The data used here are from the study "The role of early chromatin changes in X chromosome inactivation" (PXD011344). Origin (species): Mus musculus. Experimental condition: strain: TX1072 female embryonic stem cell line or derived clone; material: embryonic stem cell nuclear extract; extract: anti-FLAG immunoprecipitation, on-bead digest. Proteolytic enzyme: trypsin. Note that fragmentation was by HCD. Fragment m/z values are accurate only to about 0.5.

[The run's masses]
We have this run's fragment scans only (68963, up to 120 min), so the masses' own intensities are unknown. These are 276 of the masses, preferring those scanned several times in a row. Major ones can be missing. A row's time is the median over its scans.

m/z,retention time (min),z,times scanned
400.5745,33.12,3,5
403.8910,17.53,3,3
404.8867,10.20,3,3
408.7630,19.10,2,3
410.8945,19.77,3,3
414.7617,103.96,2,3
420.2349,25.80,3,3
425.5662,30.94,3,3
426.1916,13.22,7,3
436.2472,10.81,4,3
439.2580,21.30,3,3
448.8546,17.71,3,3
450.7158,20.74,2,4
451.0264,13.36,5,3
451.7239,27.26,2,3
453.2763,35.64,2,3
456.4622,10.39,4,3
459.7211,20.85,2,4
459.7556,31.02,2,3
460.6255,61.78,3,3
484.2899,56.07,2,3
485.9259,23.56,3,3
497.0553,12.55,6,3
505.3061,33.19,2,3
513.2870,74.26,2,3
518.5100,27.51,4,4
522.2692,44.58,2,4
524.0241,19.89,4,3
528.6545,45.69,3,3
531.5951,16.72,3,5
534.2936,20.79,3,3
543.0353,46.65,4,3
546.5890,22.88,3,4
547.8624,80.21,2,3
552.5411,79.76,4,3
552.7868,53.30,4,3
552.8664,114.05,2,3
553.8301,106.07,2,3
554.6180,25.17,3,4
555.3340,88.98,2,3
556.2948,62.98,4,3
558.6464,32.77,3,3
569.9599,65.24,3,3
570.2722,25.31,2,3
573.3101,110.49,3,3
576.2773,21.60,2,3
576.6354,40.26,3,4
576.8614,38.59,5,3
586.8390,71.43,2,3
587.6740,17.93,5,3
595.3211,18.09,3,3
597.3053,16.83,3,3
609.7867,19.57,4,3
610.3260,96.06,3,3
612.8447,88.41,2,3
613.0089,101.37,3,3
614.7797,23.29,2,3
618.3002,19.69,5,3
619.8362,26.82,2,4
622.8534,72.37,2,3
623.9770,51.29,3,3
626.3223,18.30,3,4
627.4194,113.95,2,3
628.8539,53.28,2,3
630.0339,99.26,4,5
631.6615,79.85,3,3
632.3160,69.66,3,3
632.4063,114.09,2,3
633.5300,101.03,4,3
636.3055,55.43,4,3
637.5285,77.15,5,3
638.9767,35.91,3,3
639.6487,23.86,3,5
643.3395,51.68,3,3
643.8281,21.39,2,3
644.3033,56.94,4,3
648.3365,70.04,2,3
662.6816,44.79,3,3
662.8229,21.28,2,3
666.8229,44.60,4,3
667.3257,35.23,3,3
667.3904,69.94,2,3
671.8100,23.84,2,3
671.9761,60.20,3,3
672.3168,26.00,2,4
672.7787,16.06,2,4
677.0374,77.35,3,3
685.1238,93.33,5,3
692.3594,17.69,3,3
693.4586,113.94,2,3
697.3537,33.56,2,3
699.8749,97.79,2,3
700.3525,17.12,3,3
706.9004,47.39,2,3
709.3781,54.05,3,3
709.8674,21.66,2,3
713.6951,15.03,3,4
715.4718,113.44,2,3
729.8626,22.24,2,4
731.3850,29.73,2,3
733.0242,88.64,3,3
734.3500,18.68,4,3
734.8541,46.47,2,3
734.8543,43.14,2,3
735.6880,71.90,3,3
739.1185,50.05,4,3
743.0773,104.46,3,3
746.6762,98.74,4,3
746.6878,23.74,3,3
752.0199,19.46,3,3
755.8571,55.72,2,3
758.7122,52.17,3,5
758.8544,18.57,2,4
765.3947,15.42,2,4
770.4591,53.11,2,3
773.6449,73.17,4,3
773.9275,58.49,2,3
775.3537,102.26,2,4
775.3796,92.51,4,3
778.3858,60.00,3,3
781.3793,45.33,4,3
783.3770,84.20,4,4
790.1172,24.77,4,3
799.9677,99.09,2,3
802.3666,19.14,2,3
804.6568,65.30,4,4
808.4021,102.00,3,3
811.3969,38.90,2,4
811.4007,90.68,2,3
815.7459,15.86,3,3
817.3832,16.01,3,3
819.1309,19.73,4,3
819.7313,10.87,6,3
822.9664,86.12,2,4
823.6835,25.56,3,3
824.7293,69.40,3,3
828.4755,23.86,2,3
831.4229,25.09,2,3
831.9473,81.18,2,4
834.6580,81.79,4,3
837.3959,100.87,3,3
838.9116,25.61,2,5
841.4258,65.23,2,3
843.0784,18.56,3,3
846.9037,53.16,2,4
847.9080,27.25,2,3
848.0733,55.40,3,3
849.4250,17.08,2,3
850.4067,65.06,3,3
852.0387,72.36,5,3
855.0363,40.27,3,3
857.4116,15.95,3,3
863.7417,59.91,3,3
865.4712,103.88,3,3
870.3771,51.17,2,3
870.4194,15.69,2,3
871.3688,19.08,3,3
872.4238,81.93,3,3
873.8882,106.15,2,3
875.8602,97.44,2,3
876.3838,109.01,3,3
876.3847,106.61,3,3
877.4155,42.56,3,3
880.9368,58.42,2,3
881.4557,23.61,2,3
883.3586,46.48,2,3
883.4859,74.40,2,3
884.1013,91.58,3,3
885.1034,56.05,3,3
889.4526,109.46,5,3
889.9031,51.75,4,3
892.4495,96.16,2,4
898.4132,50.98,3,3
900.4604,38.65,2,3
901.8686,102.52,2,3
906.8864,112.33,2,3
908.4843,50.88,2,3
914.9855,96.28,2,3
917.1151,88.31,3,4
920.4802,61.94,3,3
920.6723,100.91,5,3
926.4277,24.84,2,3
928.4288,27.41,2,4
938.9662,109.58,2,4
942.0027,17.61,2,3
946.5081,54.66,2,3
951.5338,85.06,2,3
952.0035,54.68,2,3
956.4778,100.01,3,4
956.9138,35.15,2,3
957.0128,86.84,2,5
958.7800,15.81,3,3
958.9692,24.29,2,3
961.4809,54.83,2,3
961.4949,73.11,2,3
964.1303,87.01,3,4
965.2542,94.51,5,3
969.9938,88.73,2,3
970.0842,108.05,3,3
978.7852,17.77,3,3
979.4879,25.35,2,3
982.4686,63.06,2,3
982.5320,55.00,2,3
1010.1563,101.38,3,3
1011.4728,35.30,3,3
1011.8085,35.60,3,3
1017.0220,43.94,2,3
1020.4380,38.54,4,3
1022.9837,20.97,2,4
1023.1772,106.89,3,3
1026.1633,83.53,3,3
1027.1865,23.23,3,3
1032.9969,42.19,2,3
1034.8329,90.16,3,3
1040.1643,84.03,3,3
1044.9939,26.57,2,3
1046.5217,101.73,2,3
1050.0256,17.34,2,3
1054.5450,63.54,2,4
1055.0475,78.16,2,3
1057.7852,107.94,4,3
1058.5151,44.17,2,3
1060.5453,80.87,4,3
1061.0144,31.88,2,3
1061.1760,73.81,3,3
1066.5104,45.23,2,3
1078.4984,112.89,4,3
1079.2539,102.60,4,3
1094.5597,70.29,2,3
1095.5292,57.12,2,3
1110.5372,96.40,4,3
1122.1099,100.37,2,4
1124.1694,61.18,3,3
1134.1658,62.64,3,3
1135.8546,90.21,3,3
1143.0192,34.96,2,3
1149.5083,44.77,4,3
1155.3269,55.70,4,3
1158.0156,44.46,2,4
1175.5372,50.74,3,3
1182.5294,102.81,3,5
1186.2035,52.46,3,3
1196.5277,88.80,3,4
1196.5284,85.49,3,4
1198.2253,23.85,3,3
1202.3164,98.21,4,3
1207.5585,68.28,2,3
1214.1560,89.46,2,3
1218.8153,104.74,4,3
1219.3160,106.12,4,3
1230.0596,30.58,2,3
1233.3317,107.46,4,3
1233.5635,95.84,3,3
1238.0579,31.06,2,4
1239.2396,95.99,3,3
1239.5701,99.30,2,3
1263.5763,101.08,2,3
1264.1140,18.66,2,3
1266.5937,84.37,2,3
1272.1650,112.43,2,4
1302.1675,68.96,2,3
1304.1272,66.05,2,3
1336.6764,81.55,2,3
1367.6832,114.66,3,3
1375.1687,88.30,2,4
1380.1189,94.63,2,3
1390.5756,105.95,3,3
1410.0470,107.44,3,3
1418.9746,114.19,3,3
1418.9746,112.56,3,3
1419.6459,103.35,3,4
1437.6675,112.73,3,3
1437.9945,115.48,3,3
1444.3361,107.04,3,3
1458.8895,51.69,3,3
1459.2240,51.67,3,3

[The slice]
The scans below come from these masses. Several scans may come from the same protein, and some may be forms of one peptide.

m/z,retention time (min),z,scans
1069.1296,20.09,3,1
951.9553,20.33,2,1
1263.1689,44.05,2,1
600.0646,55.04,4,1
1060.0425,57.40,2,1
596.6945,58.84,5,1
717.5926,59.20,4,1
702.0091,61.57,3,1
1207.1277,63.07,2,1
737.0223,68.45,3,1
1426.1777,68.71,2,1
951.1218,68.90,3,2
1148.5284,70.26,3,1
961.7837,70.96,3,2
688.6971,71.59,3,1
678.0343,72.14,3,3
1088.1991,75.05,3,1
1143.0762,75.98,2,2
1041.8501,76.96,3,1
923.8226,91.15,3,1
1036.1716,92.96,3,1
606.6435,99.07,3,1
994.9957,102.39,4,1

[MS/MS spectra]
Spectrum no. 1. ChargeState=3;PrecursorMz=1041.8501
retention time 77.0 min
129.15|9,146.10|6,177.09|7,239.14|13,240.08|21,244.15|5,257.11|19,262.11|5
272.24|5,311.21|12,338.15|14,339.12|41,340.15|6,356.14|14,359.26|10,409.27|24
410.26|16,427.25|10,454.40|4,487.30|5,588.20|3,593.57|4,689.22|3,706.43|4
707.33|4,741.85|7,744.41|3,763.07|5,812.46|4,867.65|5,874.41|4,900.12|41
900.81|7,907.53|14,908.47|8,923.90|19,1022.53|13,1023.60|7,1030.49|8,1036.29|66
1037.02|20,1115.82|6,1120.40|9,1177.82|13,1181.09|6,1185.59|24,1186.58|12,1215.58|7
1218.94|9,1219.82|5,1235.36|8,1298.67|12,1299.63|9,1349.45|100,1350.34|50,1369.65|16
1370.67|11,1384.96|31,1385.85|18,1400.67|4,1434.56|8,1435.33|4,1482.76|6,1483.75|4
Call: QQVAPMDDETGKELVLALYDYQEKSPR (0.99)
From: Spectrin alpha chain, non-erythrocytic 1 (Sptan1, P16546)
Ion assignments:
272.24,y_2
359.26,y_3
487.30,y_4
244.15,y_4++
744.41,y_6
907.53,y_7
454.40,y_7++
1022.53,y_8
1185.59,y_9
1298.67,y_10
1369.65,y_11
1482.76,y_12
1120.40,y_19++
1177.82,y_20++
1235.36,y_21++
1349.45,y_23++
900.12,y_23+++
1384.96,y_24++
257.11,b_2
129.15,b_2++
356.14,b_3
427.25,b_4
239.14,b_2-H2O
240.08,b_2-NH3
338.15,b_3-H2O
339.12,b_3-NH3
409.27,b_4-H2O
706.43,b_13-H2O++
763.07,b_14-H2O++
812.46,b_15-H2O++
1036.29,p-H2O+++
908.47,y_7 M+1
1023.60,y_8 M+1
1186.58,y_9 M+1
1299.63,y_10 M+1
1370.67,y_11 M+1
1483.75,y_12 M+1

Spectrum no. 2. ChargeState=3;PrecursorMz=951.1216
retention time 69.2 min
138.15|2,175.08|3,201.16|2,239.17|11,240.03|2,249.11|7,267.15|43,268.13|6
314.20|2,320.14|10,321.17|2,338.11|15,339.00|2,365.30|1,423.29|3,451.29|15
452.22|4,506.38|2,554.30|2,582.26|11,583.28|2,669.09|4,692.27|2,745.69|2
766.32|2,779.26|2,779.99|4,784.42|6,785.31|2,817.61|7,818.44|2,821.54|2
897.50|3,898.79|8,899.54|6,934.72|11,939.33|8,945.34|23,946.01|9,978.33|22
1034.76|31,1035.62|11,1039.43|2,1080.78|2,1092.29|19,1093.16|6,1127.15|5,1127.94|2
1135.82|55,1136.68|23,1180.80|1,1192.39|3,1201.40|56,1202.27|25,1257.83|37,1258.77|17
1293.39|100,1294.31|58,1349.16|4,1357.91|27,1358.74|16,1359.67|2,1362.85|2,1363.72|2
Call: HEALMSDLSAYGSSIQALREQAQSCR (0.99)
From: Spectrin alpha chain, non-erythrocytic 1 (Sptan1, P16546)
Ion assignments:
175.08,y_1
817.61,y_15++
934.72,y_17++
978.33,y_18++
1034.76,y_19++
1092.29,y_20++
1135.82,y_21++
1201.40,y_22++
1257.83,y_23++
1293.39,y_24++
1357.91,y_25++
267.15,b_2
338.11,b_3
451.29,b_4
582.26,b_5
784.42,b_7
897.50,b_8
1080.78,b_20++
779.99,y_14-H2O++
249.11,b_2-H2O
320.14,b_3-H2O
239.17,a_2
423.29,a_4
554.30,a_5
945.34,p-H2O+++
452.22,b_4 M+1
583.28,b_5 M+1
785.31,b_7 M+1

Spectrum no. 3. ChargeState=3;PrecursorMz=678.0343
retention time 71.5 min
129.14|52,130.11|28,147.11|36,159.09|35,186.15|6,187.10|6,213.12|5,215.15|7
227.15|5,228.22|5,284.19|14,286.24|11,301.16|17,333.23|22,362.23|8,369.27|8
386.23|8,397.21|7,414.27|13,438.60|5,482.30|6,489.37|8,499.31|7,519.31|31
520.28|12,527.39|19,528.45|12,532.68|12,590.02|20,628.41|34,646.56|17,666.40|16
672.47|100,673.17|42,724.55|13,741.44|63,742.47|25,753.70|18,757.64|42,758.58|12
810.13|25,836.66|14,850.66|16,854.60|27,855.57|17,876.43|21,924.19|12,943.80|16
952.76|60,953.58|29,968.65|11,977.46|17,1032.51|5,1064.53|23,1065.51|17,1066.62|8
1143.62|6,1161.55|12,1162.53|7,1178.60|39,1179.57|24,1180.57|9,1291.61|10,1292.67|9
Call: KGDILTLLNSTNKDWWK (0.99)
From: Spectrin alpha chain, non-erythrocytic 1 (Sptan1, P16546)
Ion assignments:
147.11,y_1
333.23,y_2
519.31,y_3
876.43,y_6
977.46,y_7
489.37,y_7++
1064.53,y_8
532.68,y_8++
1178.60,y_9
590.02,y_9++
1291.61,y_10
646.56,y_10++
753.70,y_12++
810.13,y_13++
924.19,y_15++
952.76,y_16++
186.15,b_2
301.16,b_3
414.27,b_4
527.39,b_5
628.41,b_6
741.44,b_7
854.60,b_8
968.65,b_9
757.64,b_14++
850.66,b_15++
129.14,y_1-H2O
1161.55,y_9-NH3
284.19,b_3-NH3
397.21,b_4-NH3
724.55,b_7-NH3
386.23,a_4
499.31,a_5
943.80,b_16++ or y_16-H2O++
159.09,immonium W
520.28,y_3 M+1
742.47,b_7 M+1
855.57,b_8 M+1
1065.51,y_8 M+1
1162.53,y_9-NH3 M+1
1179.57,y_9 M+1
1292.67,y_10 M+1

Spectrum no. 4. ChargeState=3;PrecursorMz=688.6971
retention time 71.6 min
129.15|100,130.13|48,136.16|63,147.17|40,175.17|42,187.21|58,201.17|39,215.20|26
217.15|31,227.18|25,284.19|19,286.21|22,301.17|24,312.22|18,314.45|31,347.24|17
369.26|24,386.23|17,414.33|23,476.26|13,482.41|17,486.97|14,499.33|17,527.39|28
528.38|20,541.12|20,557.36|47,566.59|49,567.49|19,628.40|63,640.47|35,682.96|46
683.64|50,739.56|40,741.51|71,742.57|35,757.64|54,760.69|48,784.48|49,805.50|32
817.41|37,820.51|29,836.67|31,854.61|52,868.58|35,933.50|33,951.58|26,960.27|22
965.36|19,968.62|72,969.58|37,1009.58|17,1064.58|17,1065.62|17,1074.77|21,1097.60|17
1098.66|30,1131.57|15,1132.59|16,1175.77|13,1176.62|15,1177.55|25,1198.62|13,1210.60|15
Compared with scan 3, the neutral mass is about 31.99 Da heavier. Shared peaks include scan 3's b_3, b_4, b_5, b_6, b_7, b_8, b_14++ and y_1. Shifted by that mass: that scan's y_7 to 1009.58, y_9 to 1210.60.
Call: KGDILTLLNSTNKDWW(diox)K (0.65); KGDILTLLNSTNKDW(diox)WK (0.20)
The fragments leave the site open.
From: Spectrin alpha chain, non-erythrocytic 1 (Sptan1, P16546)
Ion assignments, taking the likeliest candidate:
147.17,y_1
1009.58,y_7
1210.60,y_9
301.17,b_3
414.33,b_4
527.39,b_5
628.40,b_6
741.51,b_7
854.61,b_8
757.64,b_14++
129.15,y_1-H2O
347.24,y_2-H2O
284.19,b_3-NH3
968.62,b_9 or y_16++
682.96,p-H2O+++
742.57,b_7 M+1

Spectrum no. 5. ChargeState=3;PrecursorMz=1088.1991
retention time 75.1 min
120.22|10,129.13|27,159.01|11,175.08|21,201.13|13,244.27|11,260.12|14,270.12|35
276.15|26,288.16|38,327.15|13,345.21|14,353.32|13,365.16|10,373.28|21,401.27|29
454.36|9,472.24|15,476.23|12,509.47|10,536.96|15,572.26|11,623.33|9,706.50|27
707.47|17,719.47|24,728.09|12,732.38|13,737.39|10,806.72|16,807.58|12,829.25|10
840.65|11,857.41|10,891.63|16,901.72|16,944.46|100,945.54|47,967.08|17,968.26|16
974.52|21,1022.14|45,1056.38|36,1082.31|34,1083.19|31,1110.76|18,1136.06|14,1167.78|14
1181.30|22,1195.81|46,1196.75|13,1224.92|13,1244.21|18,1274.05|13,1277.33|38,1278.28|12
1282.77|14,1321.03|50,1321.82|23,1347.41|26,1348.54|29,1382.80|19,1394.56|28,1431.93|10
Call: VTFQFSYGTKETSYGLSFFKPQPGNFER (0.90)
From: Sorting and assembly machinery component 50 homolog (Samm50, Q8BGH2)
Ion assignments:
175.08,y_1
719.47,y_6
944.46,y_8
536.96,y_9++
1195.81,y_21++
1277.33,y_22++
1394.56,y_24++
201.13,b_2
476.23,b_4
623.33,b_5
1321.03,y_23++ or b_23++
1082.31,p-H2O+++
120.22,immonium F
945.54,y_8 M+1

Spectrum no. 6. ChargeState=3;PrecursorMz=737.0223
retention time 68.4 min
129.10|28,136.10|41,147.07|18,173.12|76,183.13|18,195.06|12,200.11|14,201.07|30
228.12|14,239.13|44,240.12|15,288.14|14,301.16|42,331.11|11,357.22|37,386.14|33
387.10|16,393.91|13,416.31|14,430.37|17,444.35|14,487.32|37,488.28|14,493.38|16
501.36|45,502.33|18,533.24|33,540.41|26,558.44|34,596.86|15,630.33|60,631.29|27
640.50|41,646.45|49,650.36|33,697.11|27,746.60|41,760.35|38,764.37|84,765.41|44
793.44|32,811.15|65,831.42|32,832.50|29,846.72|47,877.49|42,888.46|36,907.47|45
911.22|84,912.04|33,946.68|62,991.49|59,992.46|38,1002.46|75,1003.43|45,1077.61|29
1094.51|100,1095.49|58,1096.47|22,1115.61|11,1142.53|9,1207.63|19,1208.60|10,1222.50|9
Call: THFFLNAGNLCNLNYGEGPK (0.99)
From: Sorting and assembly machinery component 50 homolog (Samm50, Q8BGH2)
Ion assignments:
147.07,y_1
301.16,y_3
430.37,y_4
487.32,y_5
650.36,y_6
764.37,y_7
877.49,y_8
991.49,y_9
1094.51,y_10
1207.63,y_11
239.13,b_2
386.14,b_3
533.24,b_4
646.45,b_5
760.35,b_6
831.42,b_7
416.31,b_7++
888.46,b_8
1002.46,b_9
1115.61,b_10
558.44,b_10++
129.10,y_1-H2O
136.10,immonium Y
488.28,y_5 M+1
765.41,y_7 M+1
992.46,y_9 M+1
1003.43,b_9 M+1
1095.49,y_10 M+1
1208.60,y_11 M+1

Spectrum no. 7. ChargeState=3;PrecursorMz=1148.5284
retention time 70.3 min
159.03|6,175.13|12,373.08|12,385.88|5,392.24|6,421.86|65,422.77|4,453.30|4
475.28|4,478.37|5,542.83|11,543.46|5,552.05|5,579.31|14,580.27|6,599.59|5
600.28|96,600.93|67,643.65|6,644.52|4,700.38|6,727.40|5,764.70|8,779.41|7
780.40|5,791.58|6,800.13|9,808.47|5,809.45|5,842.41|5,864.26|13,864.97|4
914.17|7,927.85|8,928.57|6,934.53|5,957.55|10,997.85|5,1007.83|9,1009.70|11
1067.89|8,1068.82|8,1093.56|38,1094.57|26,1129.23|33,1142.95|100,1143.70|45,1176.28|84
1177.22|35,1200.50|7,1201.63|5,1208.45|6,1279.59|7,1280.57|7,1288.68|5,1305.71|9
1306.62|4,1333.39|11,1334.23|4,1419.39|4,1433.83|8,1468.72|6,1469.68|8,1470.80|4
Call: ASQRRQDLEDSLQAQQYFADANEAESWMR (0.99)
From: Spectrin alpha chain, non-erythrocytic 1 (Sptan1, P16546)
Ion assignments:
175.13,y_1
579.31,y_4
779.41,y_6
1093.56,y_9
1208.45,y_10
1279.59,y_11
727.40,b_6
842.41,b_7
421.86,b_7++
478.37,b_8++
542.83,b_9++
600.28,b_10++
700.38,b_12++
800.13,b_14++
864.26,b_15++
1009.70,b_17++
1176.28,b_20++
1333.39,b_23++
475.28,y_3-NH3
1142.95,p-H2O+++
580.27,y_4 M+1
1094.57,y_9 M+1
1280.57,y_11 M+1

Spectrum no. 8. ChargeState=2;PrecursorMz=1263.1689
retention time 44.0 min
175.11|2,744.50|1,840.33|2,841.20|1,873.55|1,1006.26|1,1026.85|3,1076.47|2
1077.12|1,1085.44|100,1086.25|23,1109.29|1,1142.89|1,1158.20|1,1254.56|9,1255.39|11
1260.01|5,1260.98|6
Call: KLDPAQSASRENLLEEQGSIALR (0.60)
From: Spectrin alpha chain, non-erythrocytic 1 (Sptan1, P16546), if the peptide is right
Ion assignments:
175.11,y_1
744.50,y_7
873.55,y_8
1085.44,y_20++
1026.85,a_10
1254.56,p-H2O++

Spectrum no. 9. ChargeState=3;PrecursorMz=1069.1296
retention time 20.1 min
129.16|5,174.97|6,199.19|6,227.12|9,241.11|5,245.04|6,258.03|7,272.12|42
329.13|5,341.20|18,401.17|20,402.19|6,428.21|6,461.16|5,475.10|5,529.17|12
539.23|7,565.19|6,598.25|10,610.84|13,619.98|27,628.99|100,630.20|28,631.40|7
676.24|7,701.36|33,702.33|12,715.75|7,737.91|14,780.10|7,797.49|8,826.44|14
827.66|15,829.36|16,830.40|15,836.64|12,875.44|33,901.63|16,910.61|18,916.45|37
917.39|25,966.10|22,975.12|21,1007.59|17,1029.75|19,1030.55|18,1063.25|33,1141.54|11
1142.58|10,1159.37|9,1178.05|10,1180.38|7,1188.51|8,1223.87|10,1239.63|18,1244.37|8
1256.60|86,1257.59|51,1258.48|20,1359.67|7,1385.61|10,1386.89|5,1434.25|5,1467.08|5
Call: QEAIREVDSSEDDTDEEPENSQATQEPR isolated at M+1 (0.99)
From: Microtubule-associated serine/threonine-protein kinase 2 (Mast2, Q60592)
Ion assignments:
174.97,y_1
272.12,y_2
401.17,y_3
529.17,y_4
701.36,y_6
829.36,y_7
916.45,y_8
1159.37,y_10
1256.60,y_11
628.99,y_11++
1385.61,y_12
1239.63,y_22++
258.03,b_2
329.13,b_3
598.25,b_5
826.44,b_7
1359.67,b_12
737.91,b_13++
910.61,b_16++
975.12,b_17++
1188.51,b_21++
1467.08,b_26++
1141.54,y_10-H2O
241.11,b_2-NH3
901.63,b_16-H2O++
966.10,b_17-H2O++
402.19,y_3 M+1
702.33,y_6 M+1
917.39,y_8 M+1
1142.58,y_10-H2O M+1
1257.59,y_11 M+1

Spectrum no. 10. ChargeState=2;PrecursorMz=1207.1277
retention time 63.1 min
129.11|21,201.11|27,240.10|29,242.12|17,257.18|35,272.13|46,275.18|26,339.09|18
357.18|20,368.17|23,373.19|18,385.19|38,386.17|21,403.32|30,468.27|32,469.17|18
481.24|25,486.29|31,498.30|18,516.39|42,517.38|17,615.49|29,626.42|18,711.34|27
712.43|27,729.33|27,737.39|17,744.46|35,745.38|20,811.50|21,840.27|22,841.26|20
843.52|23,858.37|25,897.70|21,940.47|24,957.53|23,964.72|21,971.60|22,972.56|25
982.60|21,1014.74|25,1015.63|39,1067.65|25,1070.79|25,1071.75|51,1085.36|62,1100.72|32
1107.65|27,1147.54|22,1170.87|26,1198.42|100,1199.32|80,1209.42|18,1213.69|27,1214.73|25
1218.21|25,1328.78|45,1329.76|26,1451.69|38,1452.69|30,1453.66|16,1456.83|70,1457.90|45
Call: EAALTNEEVGADLEQVEVLQKK (0.99)
From: Spectrin alpha chain, non-erythrocytic 1 (Sptan1, P16546)
Ion assignments:
275.18,y_2
403.32,y_3
516.39,y_4
615.49,y_5
744.46,y_6
843.52,y_7
971.60,y_8
1100.72,y_9
1213.69,y_10
1328.78,y_11
1456.83,y_13
964.72,y_17++
1071.75,y_19++
201.11,b_2
272.13,b_3
385.19,b_4
486.29,b_5
729.33,b_7
858.37,b_8
957.53,b_9
129.11,y_1-H2O
257.18,y_2-H2O
498.30,y_4-H2O
468.27,b_5-H2O
711.34,b_7-H2O
940.47,b_9-NH3
357.18,a_4
1198.42,p-H2O++
517.38,y_4 M+1
745.38,y_6 M+1
1214.73,y_10 M+1
1329.76,y_11 M+1
1457.90,y_13 M+1

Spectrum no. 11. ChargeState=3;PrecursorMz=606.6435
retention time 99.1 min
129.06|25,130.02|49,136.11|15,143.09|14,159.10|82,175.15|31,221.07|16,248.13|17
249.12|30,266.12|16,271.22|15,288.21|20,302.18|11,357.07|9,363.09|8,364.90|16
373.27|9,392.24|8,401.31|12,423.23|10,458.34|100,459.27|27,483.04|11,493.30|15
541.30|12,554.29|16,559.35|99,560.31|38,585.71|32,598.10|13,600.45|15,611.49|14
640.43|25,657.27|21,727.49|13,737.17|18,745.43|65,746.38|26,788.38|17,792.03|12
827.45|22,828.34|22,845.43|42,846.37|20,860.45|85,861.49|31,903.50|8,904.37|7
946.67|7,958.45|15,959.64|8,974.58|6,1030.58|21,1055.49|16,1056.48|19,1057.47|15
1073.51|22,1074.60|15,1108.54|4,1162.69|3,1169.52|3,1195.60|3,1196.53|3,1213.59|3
Call: QHPFFMGLDWTGLLR (0.99)
From: Microtubule-associated serine/threonine-protein kinase 2 (Mast2, Q60592)
Ion assignments:
175.15,y_1
288.21,y_2
401.31,y_3
458.34,y_4
559.35,y_5
745.43,y_6
373.27,y_6++
860.45,y_7
1030.58,y_9
266.12,b_2
363.09,b_3
657.27,b_5
788.38,b_6
423.23,b_7++
958.45,b_8
1073.51,b_9
271.22,y_2-NH3
541.30,y_5-H2O
727.49,y_6-H2O
248.13,b_2-H2O
249.12,b_2-NH3
493.30,b_4-NH3
828.34,b_7-NH3
1055.49,b_9-H2O
1056.48,b_9-NH3
845.43,b_7 or y_14++
159.10,immonium W
459.27,y_4 M+1
560.31,y_5 M+1
746.38,y_6 M+1
861.49,y_7 M+1
959.64,b_8 M+1
1057.47,b_9-NH3 M+1
1074.60,b_9 M+1

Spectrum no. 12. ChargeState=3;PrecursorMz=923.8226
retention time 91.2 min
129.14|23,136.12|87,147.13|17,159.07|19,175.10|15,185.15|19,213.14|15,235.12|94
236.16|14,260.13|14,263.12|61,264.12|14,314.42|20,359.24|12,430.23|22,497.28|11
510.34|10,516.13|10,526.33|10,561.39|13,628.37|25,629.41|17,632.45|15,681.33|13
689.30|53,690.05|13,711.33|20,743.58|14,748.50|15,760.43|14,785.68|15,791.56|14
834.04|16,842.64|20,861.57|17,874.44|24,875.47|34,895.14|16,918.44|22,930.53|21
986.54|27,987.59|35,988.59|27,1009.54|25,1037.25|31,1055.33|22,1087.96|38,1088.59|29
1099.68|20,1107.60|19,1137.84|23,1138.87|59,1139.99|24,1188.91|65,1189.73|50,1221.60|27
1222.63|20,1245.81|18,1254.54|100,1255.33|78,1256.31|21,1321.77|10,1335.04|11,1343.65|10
Call: YVMTTTTLERTEGLSVLNQAMAVIK (0.99)
From: Eukaryotic translation initiation factor 2 subunit 1 (Eif2s1, Q6ZWX6)
Ion assignments:
147.13,y_1
260.13,y_2
359.24,y_3
430.23,y_4
561.39,y_5
632.45,y_6
760.43,y_7
874.44,y_8
987.59,y_9
1343.65,y_13
986.54,y_18++
1037.25,y_19++
1087.96,y_20++
1188.91,y_22++
1254.54,y_23++
263.12,b_2
842.64,b_15++
129.14,y_1-H2O
235.12,a_2
136.12,immonium Y
988.59,y_9 M+1

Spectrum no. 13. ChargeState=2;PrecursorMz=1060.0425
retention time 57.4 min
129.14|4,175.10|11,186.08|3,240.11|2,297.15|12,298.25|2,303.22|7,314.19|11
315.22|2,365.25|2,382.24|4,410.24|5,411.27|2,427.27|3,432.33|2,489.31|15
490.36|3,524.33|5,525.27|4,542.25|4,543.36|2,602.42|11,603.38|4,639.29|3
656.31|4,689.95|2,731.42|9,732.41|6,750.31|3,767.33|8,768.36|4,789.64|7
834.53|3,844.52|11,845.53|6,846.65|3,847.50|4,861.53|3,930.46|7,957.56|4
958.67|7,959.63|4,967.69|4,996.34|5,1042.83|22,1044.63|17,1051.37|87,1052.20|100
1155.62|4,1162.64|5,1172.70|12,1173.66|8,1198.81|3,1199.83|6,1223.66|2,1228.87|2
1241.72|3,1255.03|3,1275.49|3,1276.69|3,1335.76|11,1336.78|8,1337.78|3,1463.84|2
Call: QGQIDNQYQSLLELGEKR (0.99)
From: a variant or close relative of Spectrin alpha chain, non-erythrocytic 1 (Sptan1, P16546)
Ion assignments:
175.10,y_1
303.22,y_2
432.33,y_3
489.31,y_4
602.42,y_5
731.42,y_6
844.52,y_7
957.56,y_8
1044.63,y_9
1172.70,y_10
1335.76,y_11
1463.84,y_12
789.64,y_13++
967.69,y_16++
186.08,b_2
314.19,b_3
427.27,b_4
542.25,b_5
656.31,b_6
1162.64,b_10
1275.49,b_11
1155.62,y_10-NH3
297.15,b_3-NH3
410.24,b_4-NH3
524.33,b_5-H2O
639.29,b_6-NH3
767.33,b_7-NH3
930.46,b_8-NH3
1051.37,p-H2O++
490.36,y_4 M+1
603.38,y_5 M+1
768.36,b_7-NH3 M+1
845.53,y_7 M+1
1173.66,y_10 M+1
1276.69,b_11 M+1
1336.78,y_11 M+1

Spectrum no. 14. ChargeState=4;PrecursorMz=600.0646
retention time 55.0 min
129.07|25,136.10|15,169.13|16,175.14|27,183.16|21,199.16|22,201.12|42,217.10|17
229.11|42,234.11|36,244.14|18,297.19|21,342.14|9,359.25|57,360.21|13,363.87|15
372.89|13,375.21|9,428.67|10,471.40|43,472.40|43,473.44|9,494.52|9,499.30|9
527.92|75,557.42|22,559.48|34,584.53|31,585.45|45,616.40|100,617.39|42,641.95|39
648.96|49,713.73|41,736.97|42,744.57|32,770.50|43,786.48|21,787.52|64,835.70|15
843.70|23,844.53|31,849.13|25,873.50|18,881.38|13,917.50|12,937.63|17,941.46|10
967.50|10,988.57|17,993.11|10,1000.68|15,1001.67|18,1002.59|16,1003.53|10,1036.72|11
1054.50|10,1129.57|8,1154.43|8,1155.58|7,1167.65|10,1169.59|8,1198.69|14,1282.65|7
Call: LDPAQSASRENLLEEQGSIALR (0.99)
From: Spectrin alpha chain, non-erythrocytic 1 (Sptan1, P16546)
Ion assignments:
175.14,y_1
359.25,y_3
472.40,y_4
559.48,y_5
616.40,y_6
744.57,y_7
372.89,y_7++
873.50,y_8
1002.59,y_9
1036.72,y_19++
229.11,b_2
770.50,b_8
1169.59,b_11
585.45,b_11++
1282.65,b_12
641.95,b_12++
849.13,y_15-H2O++
201.12,a_2
360.21,y_3 M+1
473.44,y_4 M+1
617.39,y_6 M+1
1003.53,y_9 M+1

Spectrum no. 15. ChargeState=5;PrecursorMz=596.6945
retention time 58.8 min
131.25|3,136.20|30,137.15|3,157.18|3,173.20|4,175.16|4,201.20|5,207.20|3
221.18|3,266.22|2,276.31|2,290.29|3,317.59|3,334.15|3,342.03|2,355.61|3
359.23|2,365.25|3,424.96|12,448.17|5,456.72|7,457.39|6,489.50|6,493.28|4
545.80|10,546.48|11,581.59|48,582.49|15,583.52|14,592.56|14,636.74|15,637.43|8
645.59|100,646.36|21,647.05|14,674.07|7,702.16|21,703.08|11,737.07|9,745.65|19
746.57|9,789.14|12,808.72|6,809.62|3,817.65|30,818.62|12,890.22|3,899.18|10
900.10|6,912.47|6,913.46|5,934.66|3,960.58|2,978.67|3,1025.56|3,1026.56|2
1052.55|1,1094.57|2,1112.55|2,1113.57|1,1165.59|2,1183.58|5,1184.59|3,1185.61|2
Relative to scan 2, the neutral mass is about 128.09 Da heavier. Shared peaks include that scan's y_1, y_15++ and y_17++. Moved by the same mass: that scan's b_7 to 912.47 (b_8 here), b_8 to 1025.56 (b_9 here).
Call: KHEALMSDLSAYGSSIQALREQAQSCR (0.99)
From: Spectrin alpha chain, non-erythrocytic 1 (Sptan1, P16546)
Ion assignments:
175.16,y_1
365.25,y_3
493.28,y_4
581.59,y_10++
645.59,y_11++
789.14,y_14++
817.65,y_15++
899.18,y_16++
934.66,y_17++
266.22,b_2
290.29,b_5++
912.47,b_8
456.72,b_8++
1025.56,b_9
1112.55,b_10
1183.58,b_11
592.56,b_11++
157.18,y_1-H2O
702.16,y_12++ or b_13++
737.07,b_14-H2O++ or y_13-NH3++
745.65,y_13++ or b_14++
136.20,immonium Y
913.46,b_8 M+1
1026.56,b_9 M+1
1113.57,b_10 M+1
1184.59,b_11 M+1

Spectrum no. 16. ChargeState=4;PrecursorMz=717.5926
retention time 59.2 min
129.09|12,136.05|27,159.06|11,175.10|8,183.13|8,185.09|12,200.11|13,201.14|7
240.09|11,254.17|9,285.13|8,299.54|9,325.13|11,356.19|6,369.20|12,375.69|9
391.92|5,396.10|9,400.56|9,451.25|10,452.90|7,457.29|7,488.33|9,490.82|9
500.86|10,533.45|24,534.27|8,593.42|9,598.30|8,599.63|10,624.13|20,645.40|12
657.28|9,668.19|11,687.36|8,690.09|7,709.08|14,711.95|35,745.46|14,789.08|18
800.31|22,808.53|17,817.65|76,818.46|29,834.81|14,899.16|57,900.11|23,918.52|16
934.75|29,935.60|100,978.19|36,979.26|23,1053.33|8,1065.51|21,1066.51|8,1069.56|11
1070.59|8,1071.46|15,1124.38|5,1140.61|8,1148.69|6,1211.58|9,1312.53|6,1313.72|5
Against scan 2, the neutral mass is about 16.00 Da heavier. The peaks in common include scan 2's b_4, y_1, y_15++, y_17++ and y_18++. Shifted by that mass: scan 2's b_5 to 598.30, b_7 to 800.31.
Call: HEALM(ox)SDLSAYGSSIQALREQAQSCR (0.90)
From: Spectrin alpha chain, non-erythrocytic 1 (Sptan1, P16546)
Ion assignments:
175.10,y_1
183.13,y_3++
645.40,y_11++
745.46,y_13++
789.08,y_14++
817.65,y_15++
899.16,y_16++
934.75,y_17++
978.19,y_18++
451.25,b_4
598.30,b_5
299.54,b_5++
800.31,b_7
457.29,b_8++
500.86,b_9++
1071.46,b_10
808.53,y_15-H2O++
657.28,a_6
136.05,immonium Y

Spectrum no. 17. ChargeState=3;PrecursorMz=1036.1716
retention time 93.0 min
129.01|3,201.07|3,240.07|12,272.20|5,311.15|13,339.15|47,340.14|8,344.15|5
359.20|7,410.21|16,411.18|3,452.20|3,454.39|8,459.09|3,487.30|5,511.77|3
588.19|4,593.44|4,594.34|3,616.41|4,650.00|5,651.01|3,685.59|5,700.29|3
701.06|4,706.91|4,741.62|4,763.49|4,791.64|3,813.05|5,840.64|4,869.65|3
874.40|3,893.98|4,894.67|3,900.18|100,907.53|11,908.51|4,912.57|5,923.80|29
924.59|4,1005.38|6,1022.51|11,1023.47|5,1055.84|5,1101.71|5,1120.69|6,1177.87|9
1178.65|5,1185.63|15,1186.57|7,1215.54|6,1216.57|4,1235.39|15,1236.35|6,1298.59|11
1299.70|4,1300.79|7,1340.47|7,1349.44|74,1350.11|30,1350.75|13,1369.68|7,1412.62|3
Against scan 1, this peptide measures about 17.04 Da lighter. The peaks in common include scan 1's y_8, y_9, y_10, y_11, y_20++, y_21++, y_23++ and y_23+++. Shifted by that mass: scan 1's b_2 to 240.07, b_3 to 339.15, b_4 to 410.21.
Call: (pyro)-QQVAPMDDETGKELVLALYDYQEKSPR (0.99)
From: Spectrin alpha chain, non-erythrocytic 1 (Sptan1, P16546)
Ion assignments:
272.20,y_2
359.20,y_3
487.30,y_4
616.41,y_5
907.53,y_7
454.39,y_7++
1022.51,y_8
511.77,y_8++
1185.63,y_9
593.44,y_9++
1298.59,y_10
650.00,y_10++
1369.68,y_11
791.64,y_13++
912.57,y_15++
1177.87,y_20++
1235.39,y_21++
1300.79,y_22++
1349.44,y_23++
900.18,y_23+++
923.80,y_24+++
240.07,b_2
339.15,b_3
410.21,b_4
1412.62,b_13
706.91,b_13++
763.49,b_14++
813.05,b_15++
869.65,b_16++
311.15,a_3
411.18,b_4 M+1
908.51,y_7 M+1
1023.47,y_8 M+1
1186.57,y_9 M+1
1299.70,y_10 M+1

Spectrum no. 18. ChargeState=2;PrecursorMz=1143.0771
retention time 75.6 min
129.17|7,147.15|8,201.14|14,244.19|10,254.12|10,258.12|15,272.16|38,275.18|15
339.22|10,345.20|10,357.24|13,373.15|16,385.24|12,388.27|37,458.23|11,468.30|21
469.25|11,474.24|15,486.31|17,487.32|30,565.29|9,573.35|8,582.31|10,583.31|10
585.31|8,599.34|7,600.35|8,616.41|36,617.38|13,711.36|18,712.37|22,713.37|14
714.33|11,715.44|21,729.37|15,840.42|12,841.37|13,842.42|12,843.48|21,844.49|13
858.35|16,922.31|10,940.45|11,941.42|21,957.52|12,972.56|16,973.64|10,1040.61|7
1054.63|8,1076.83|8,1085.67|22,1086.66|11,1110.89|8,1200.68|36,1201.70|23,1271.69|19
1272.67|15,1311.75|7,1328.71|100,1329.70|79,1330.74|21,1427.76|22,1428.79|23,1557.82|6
Compared with scan 10, the neutral mass is about 128.10 Da lighter. Recurring here: that scan's b_2, b_3, b_4, b_5, b_7, b_8 and b_9. Shifted by that mass: that scan's y_2 to 147.15 (y_1 here), y_3 to 275.18 (y_2 here), y_4 to 388.27 (y_3 here), y_5 to 487.32 (y_4 here), y_6 to 616.41 (y_5 here).
Call: EAALTNEEVGADLEQVEVLQK (0.99)
From: Spectrin alpha chain, non-erythrocytic 1 (Sptan1, P16546)
Ion assignments:
147.15,y_1
275.18,y_2
388.27,y_3
487.32,y_4
616.41,y_5
715.44,y_6
843.48,y_7
972.56,y_8
1085.67,y_9
1200.68,y_10
1271.69,y_11
1328.71,y_12
1427.76,y_13
201.14,b_2
272.16,b_3
385.24,b_4
486.31,b_5
600.35,b_6
729.37,b_7
858.35,b_8
957.52,b_9
129.17,y_1-H2O
258.12,y_2-NH3
599.34,y_5-NH3
1311.75,y_12-NH3
254.12,b_3-H2O
468.30,b_5-H2O
582.31,b_6-H2O
711.36,b_7-H2O
712.37,b_7-NH3
840.42,b_8-H2O
841.37,b_8-NH3
940.45,b_9-NH3
244.19,a_3
357.24,a_4
458.23,a_5
617.38,y_5 M+1
844.49,y_7 M+1
973.64,y_8 M+1
1086.66,y_9 M+1
1201.70,y_10 M+1
1272.67,y_11 M+1
1329.70,y_12 M+1
1428.79,y_13 M+1

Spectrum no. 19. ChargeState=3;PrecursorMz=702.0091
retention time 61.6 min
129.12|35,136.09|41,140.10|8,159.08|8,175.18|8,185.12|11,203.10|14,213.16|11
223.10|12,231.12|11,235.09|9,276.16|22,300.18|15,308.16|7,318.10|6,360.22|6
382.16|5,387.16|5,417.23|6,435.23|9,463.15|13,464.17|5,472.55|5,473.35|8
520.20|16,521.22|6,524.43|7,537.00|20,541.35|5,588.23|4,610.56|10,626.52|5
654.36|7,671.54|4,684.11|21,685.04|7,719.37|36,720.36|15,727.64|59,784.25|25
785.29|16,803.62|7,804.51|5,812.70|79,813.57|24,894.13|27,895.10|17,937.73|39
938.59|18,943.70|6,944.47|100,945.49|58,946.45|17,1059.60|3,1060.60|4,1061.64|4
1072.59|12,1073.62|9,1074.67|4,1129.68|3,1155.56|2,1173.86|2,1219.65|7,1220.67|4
Against scan 5, this peptide measures about 1158.57 Da lighter. The peaks in common include that scan's y_1, y_6, y_8 and y_9++.
Call: ETSYGLSFFKPQPGNFER (0.99)
From: Sorting and assembly machinery component 50 homolog (Samm50, Q8BGH2)
Ion assignments:
175.18,y_1
719.37,y_6
360.22,y_6++
944.47,y_8
1072.59,y_9
537.00,y_9++
1219.65,y_10
610.56,y_10++
684.11,y_11++
727.64,y_12++
784.25,y_13++
812.70,y_14++
894.13,y_15++
937.73,y_16++
231.12,b_2
318.10,b_3
803.62,y_14-H2O++
213.16,b_2-H2O
300.18,b_3-H2O
463.15,b_4-H2O
520.20,b_5-H2O
203.10,a_2
136.09,immonium Y
464.17,b_4-H2O M+1
521.22,b_5-H2O M+1
945.49,y_8 M+1
1073.62,y_9 M+1
1220.67,y_10 M+1

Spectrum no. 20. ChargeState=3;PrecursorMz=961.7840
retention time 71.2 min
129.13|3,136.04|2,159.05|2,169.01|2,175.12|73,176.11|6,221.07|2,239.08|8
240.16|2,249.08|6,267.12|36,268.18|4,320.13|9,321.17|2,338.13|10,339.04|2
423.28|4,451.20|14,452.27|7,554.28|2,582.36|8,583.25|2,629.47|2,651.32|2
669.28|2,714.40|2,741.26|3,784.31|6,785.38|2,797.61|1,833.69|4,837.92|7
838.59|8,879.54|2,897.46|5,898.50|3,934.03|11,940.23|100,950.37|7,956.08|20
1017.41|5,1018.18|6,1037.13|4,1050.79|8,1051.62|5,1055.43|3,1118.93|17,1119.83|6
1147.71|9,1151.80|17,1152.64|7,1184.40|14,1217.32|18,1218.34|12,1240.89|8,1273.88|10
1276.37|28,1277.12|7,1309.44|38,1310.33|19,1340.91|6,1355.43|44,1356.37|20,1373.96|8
Call: unidentified

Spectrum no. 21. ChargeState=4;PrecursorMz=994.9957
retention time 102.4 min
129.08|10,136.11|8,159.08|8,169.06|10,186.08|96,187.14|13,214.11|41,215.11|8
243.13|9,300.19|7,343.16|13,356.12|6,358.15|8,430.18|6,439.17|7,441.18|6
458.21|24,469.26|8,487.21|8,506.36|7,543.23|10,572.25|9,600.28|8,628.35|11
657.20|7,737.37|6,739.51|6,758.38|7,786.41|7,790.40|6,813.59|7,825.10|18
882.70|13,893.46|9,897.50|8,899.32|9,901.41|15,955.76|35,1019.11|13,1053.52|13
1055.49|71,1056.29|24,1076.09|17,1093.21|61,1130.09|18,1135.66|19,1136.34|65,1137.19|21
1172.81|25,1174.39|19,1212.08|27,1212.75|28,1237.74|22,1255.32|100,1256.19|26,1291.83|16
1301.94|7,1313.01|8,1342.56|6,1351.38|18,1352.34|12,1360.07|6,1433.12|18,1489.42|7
Call: NVEDIELWLYEVEGHLASDDYGKDLTN(deam)VQNLQKK (0.30); NVEDIELWLYEVEGHLASDDYGKDLTNVQNLQKK isolated at M+1 (0.20); NVEDIELWLYEVEGHLASDDYGKDLTNVQN(deam)LQKK (0.15); NVEDIELWLYEVEGHLASDDYGKDLTNVQ(deam)NLQKK (0.10)
From: Spectrin alpha chain, non-erythrocytic 1 (Sptan1, P16546), if the peptide is right
Ion assignments, taking the likeliest candidate:
758.38,y_6
1301.94,y_11
1076.09,y_19++
1433.12,y_25++
955.76,y_25+++
1093.21,y_28+++
1136.34,y_29+++
1255.32,y_32+++
214.11,b_2
343.16,b_3
458.21,b_4
813.59,b_7
129.08,y_1-H2O
1135.66,y_20-H2O++
441.18,b_4-NH3
186.08,a_2
430.18,a_4
543.23,a_5
1055.49,y_27+++ or y_9-H2O
136.11,immonium Y
159.08,immonium W

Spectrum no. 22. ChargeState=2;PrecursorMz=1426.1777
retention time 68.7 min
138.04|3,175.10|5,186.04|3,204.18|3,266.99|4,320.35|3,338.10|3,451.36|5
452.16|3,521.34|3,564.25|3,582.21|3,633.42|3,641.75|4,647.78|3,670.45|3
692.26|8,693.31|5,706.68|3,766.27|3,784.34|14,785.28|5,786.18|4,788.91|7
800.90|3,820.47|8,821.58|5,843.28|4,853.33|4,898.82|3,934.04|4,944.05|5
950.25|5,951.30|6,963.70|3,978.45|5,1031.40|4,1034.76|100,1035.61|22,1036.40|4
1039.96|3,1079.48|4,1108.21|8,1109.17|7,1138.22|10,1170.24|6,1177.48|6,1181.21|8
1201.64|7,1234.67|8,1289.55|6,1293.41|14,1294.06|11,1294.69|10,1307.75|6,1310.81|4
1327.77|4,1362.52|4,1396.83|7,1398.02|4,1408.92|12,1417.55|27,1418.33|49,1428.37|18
The same neutral mass as scan 2, in a different charge state and at about the same time. The peaks in common include scan 2's b_2, b_3, b_4, b_5, b_7, y_1, y_19++ and y_24++.
Call: HEALMSDLSAYGSSIQALREQAQSCR (0.99)
From: Spectrin alpha chain, non-erythrocytic 1 (Sptan1, P16546)
Ion assignments:
175.10,y_1
692.26,y_6
1289.55,y_11
788.91,y_14++
1034.76,y_19++
1293.41,y_24++
266.99,b_2
338.10,b_3
451.36,b_4
582.21,b_5
784.34,b_7
1362.52,b_13
766.27,b_7-H2O
785.28,b_7 M+1

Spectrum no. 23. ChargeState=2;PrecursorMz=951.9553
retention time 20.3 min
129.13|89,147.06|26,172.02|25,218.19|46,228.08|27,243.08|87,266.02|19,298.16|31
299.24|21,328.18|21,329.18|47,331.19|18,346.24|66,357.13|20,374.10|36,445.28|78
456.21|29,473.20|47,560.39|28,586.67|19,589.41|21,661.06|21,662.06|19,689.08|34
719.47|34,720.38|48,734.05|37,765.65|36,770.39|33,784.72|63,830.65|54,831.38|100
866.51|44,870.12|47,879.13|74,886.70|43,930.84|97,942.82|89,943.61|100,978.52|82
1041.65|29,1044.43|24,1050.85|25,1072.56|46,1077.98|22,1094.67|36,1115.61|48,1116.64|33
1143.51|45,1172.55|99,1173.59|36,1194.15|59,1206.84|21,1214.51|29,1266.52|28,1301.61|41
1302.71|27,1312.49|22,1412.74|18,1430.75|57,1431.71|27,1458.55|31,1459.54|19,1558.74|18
Call: GNAMVEEGHFAAEDVKAK (0.99)
From: Spectrin alpha chain, non-erythrocytic 1 (Sptan1, P16546)
Ion assignments:
147.06,y_1
218.19,y_2
346.24,y_3
445.28,y_4
560.39,y_5
831.38,y_8
978.52,y_9
1115.61,y_10
1172.55,y_11
586.67,y_11++
1301.61,y_12
1430.75,y_13
765.65,y_14++
866.51,y_16++
172.02,b_2
243.08,b_3
374.10,b_4
473.20,b_5
1072.56,b_10
1143.51,b_11
1214.51,b_12
1458.55,b_14
879.13,b_17++
129.13,y_1-H2O
328.18,y_3-H2O
1412.74,y_13-H2O
357.13,b_4-NH3
456.21,b_5-NH3
1044.43,a_10
942.82,p-H2O++
1116.64,y_10 M+1
1173.59,y_11 M+1
1302.71,y_12 M+1
1431.71,y_13 M+1
1459.54,b_14 M+1

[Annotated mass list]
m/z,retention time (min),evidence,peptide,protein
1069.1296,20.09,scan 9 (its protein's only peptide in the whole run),QEAIREVDSSEDDTDEEPENSQATQEPR isolated at M+1,Mast2 (rests on one peptide)
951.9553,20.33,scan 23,GNAMVEEGHFAAEDVKAK,Sptan1
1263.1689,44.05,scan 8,KLDPAQSASRENLLEEQGSIALR (uncertain),"Sptan1, if the peptide is right"
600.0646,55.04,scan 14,LDPAQSASRENLLEEQGSIALR,Sptan1
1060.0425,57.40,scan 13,QGQIDNQYQSLLELGEKR,a variant or close relative of Sptan1
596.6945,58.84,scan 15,KHEALMSDLSAYGSSIQALREQAQSCR,Sptan1
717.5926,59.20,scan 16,HEALM(ox)SDLSAYGSSIQALREQAQSCR,Sptan1
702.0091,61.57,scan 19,ETSYGLSFFKPQPGNFER,Samm50
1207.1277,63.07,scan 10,EAALTNEEVGADLEQVEVLQKK,Sptan1
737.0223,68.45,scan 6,THFFLNAGNLCNLNYGEGPK,Samm50
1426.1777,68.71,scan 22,HEALMSDLSAYGSSIQALREQAQSCR,Sptan1
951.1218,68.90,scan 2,HEALMSDLSAYGSSIQALREQAQSCR,Sptan1
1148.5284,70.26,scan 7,ASQRRQDLEDSLQAQQYFADANEAESWMR,Sptan1
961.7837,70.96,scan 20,unassigned,-
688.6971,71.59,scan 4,KGDILTLLNSTNKDWW(diox)K (site uncertain),Sptan1
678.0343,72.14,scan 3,KGDILTLLNSTNKDWWK,Sptan1
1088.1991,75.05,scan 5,VTFQFSYGTKETSYGLSFFKPQPGNFER,Samm50
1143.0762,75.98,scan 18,EAALTNEEVGADLEQVEVLQK,Sptan1
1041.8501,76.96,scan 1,QQVAPMDDETGKELVLALYDYQEKSPR,Sptan1
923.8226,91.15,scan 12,YVMTTTTLERTEGLSVLNQAMAVIK,Eif2s1
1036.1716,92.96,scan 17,(pyro)-QQVAPMDDETGKELVLALYDYQEKSPR,Sptan1
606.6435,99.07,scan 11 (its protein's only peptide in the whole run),QHPFFMGLDWTGLLR,Mast2 (rests on one peptide)
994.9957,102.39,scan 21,NVEDIELWLYEVEGHLASDDYGKDLTN(deam)VQNLQKK (only a guess),"Sptan1, if the peptide is right"

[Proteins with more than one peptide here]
- Scans 1, 2, 3, 4, 7, 10, 13, 14, 15, 16, 17, 18, 22 and 23: 10 peptides of Spectrin alpha chain, non-erythrocytic 1 (Sptan1, P16546) or of its close relatives. Scans 8 and 21 may belong here too.
- Scans 5, 6 and 19: 3 peptides of Sorting and assembly machinery component 50 homolog (Samm50, Q8BGH2). These scans cover residues 159-186 and 393-412 of its 469 residues.
- Scans 9 and 11: 2 peptides of Microtubule-associated serine/threonine-protein kinase 2 (Mast2, Q60592). These scans cover residues 722-736 and 1433-1460 of its 1734 residues.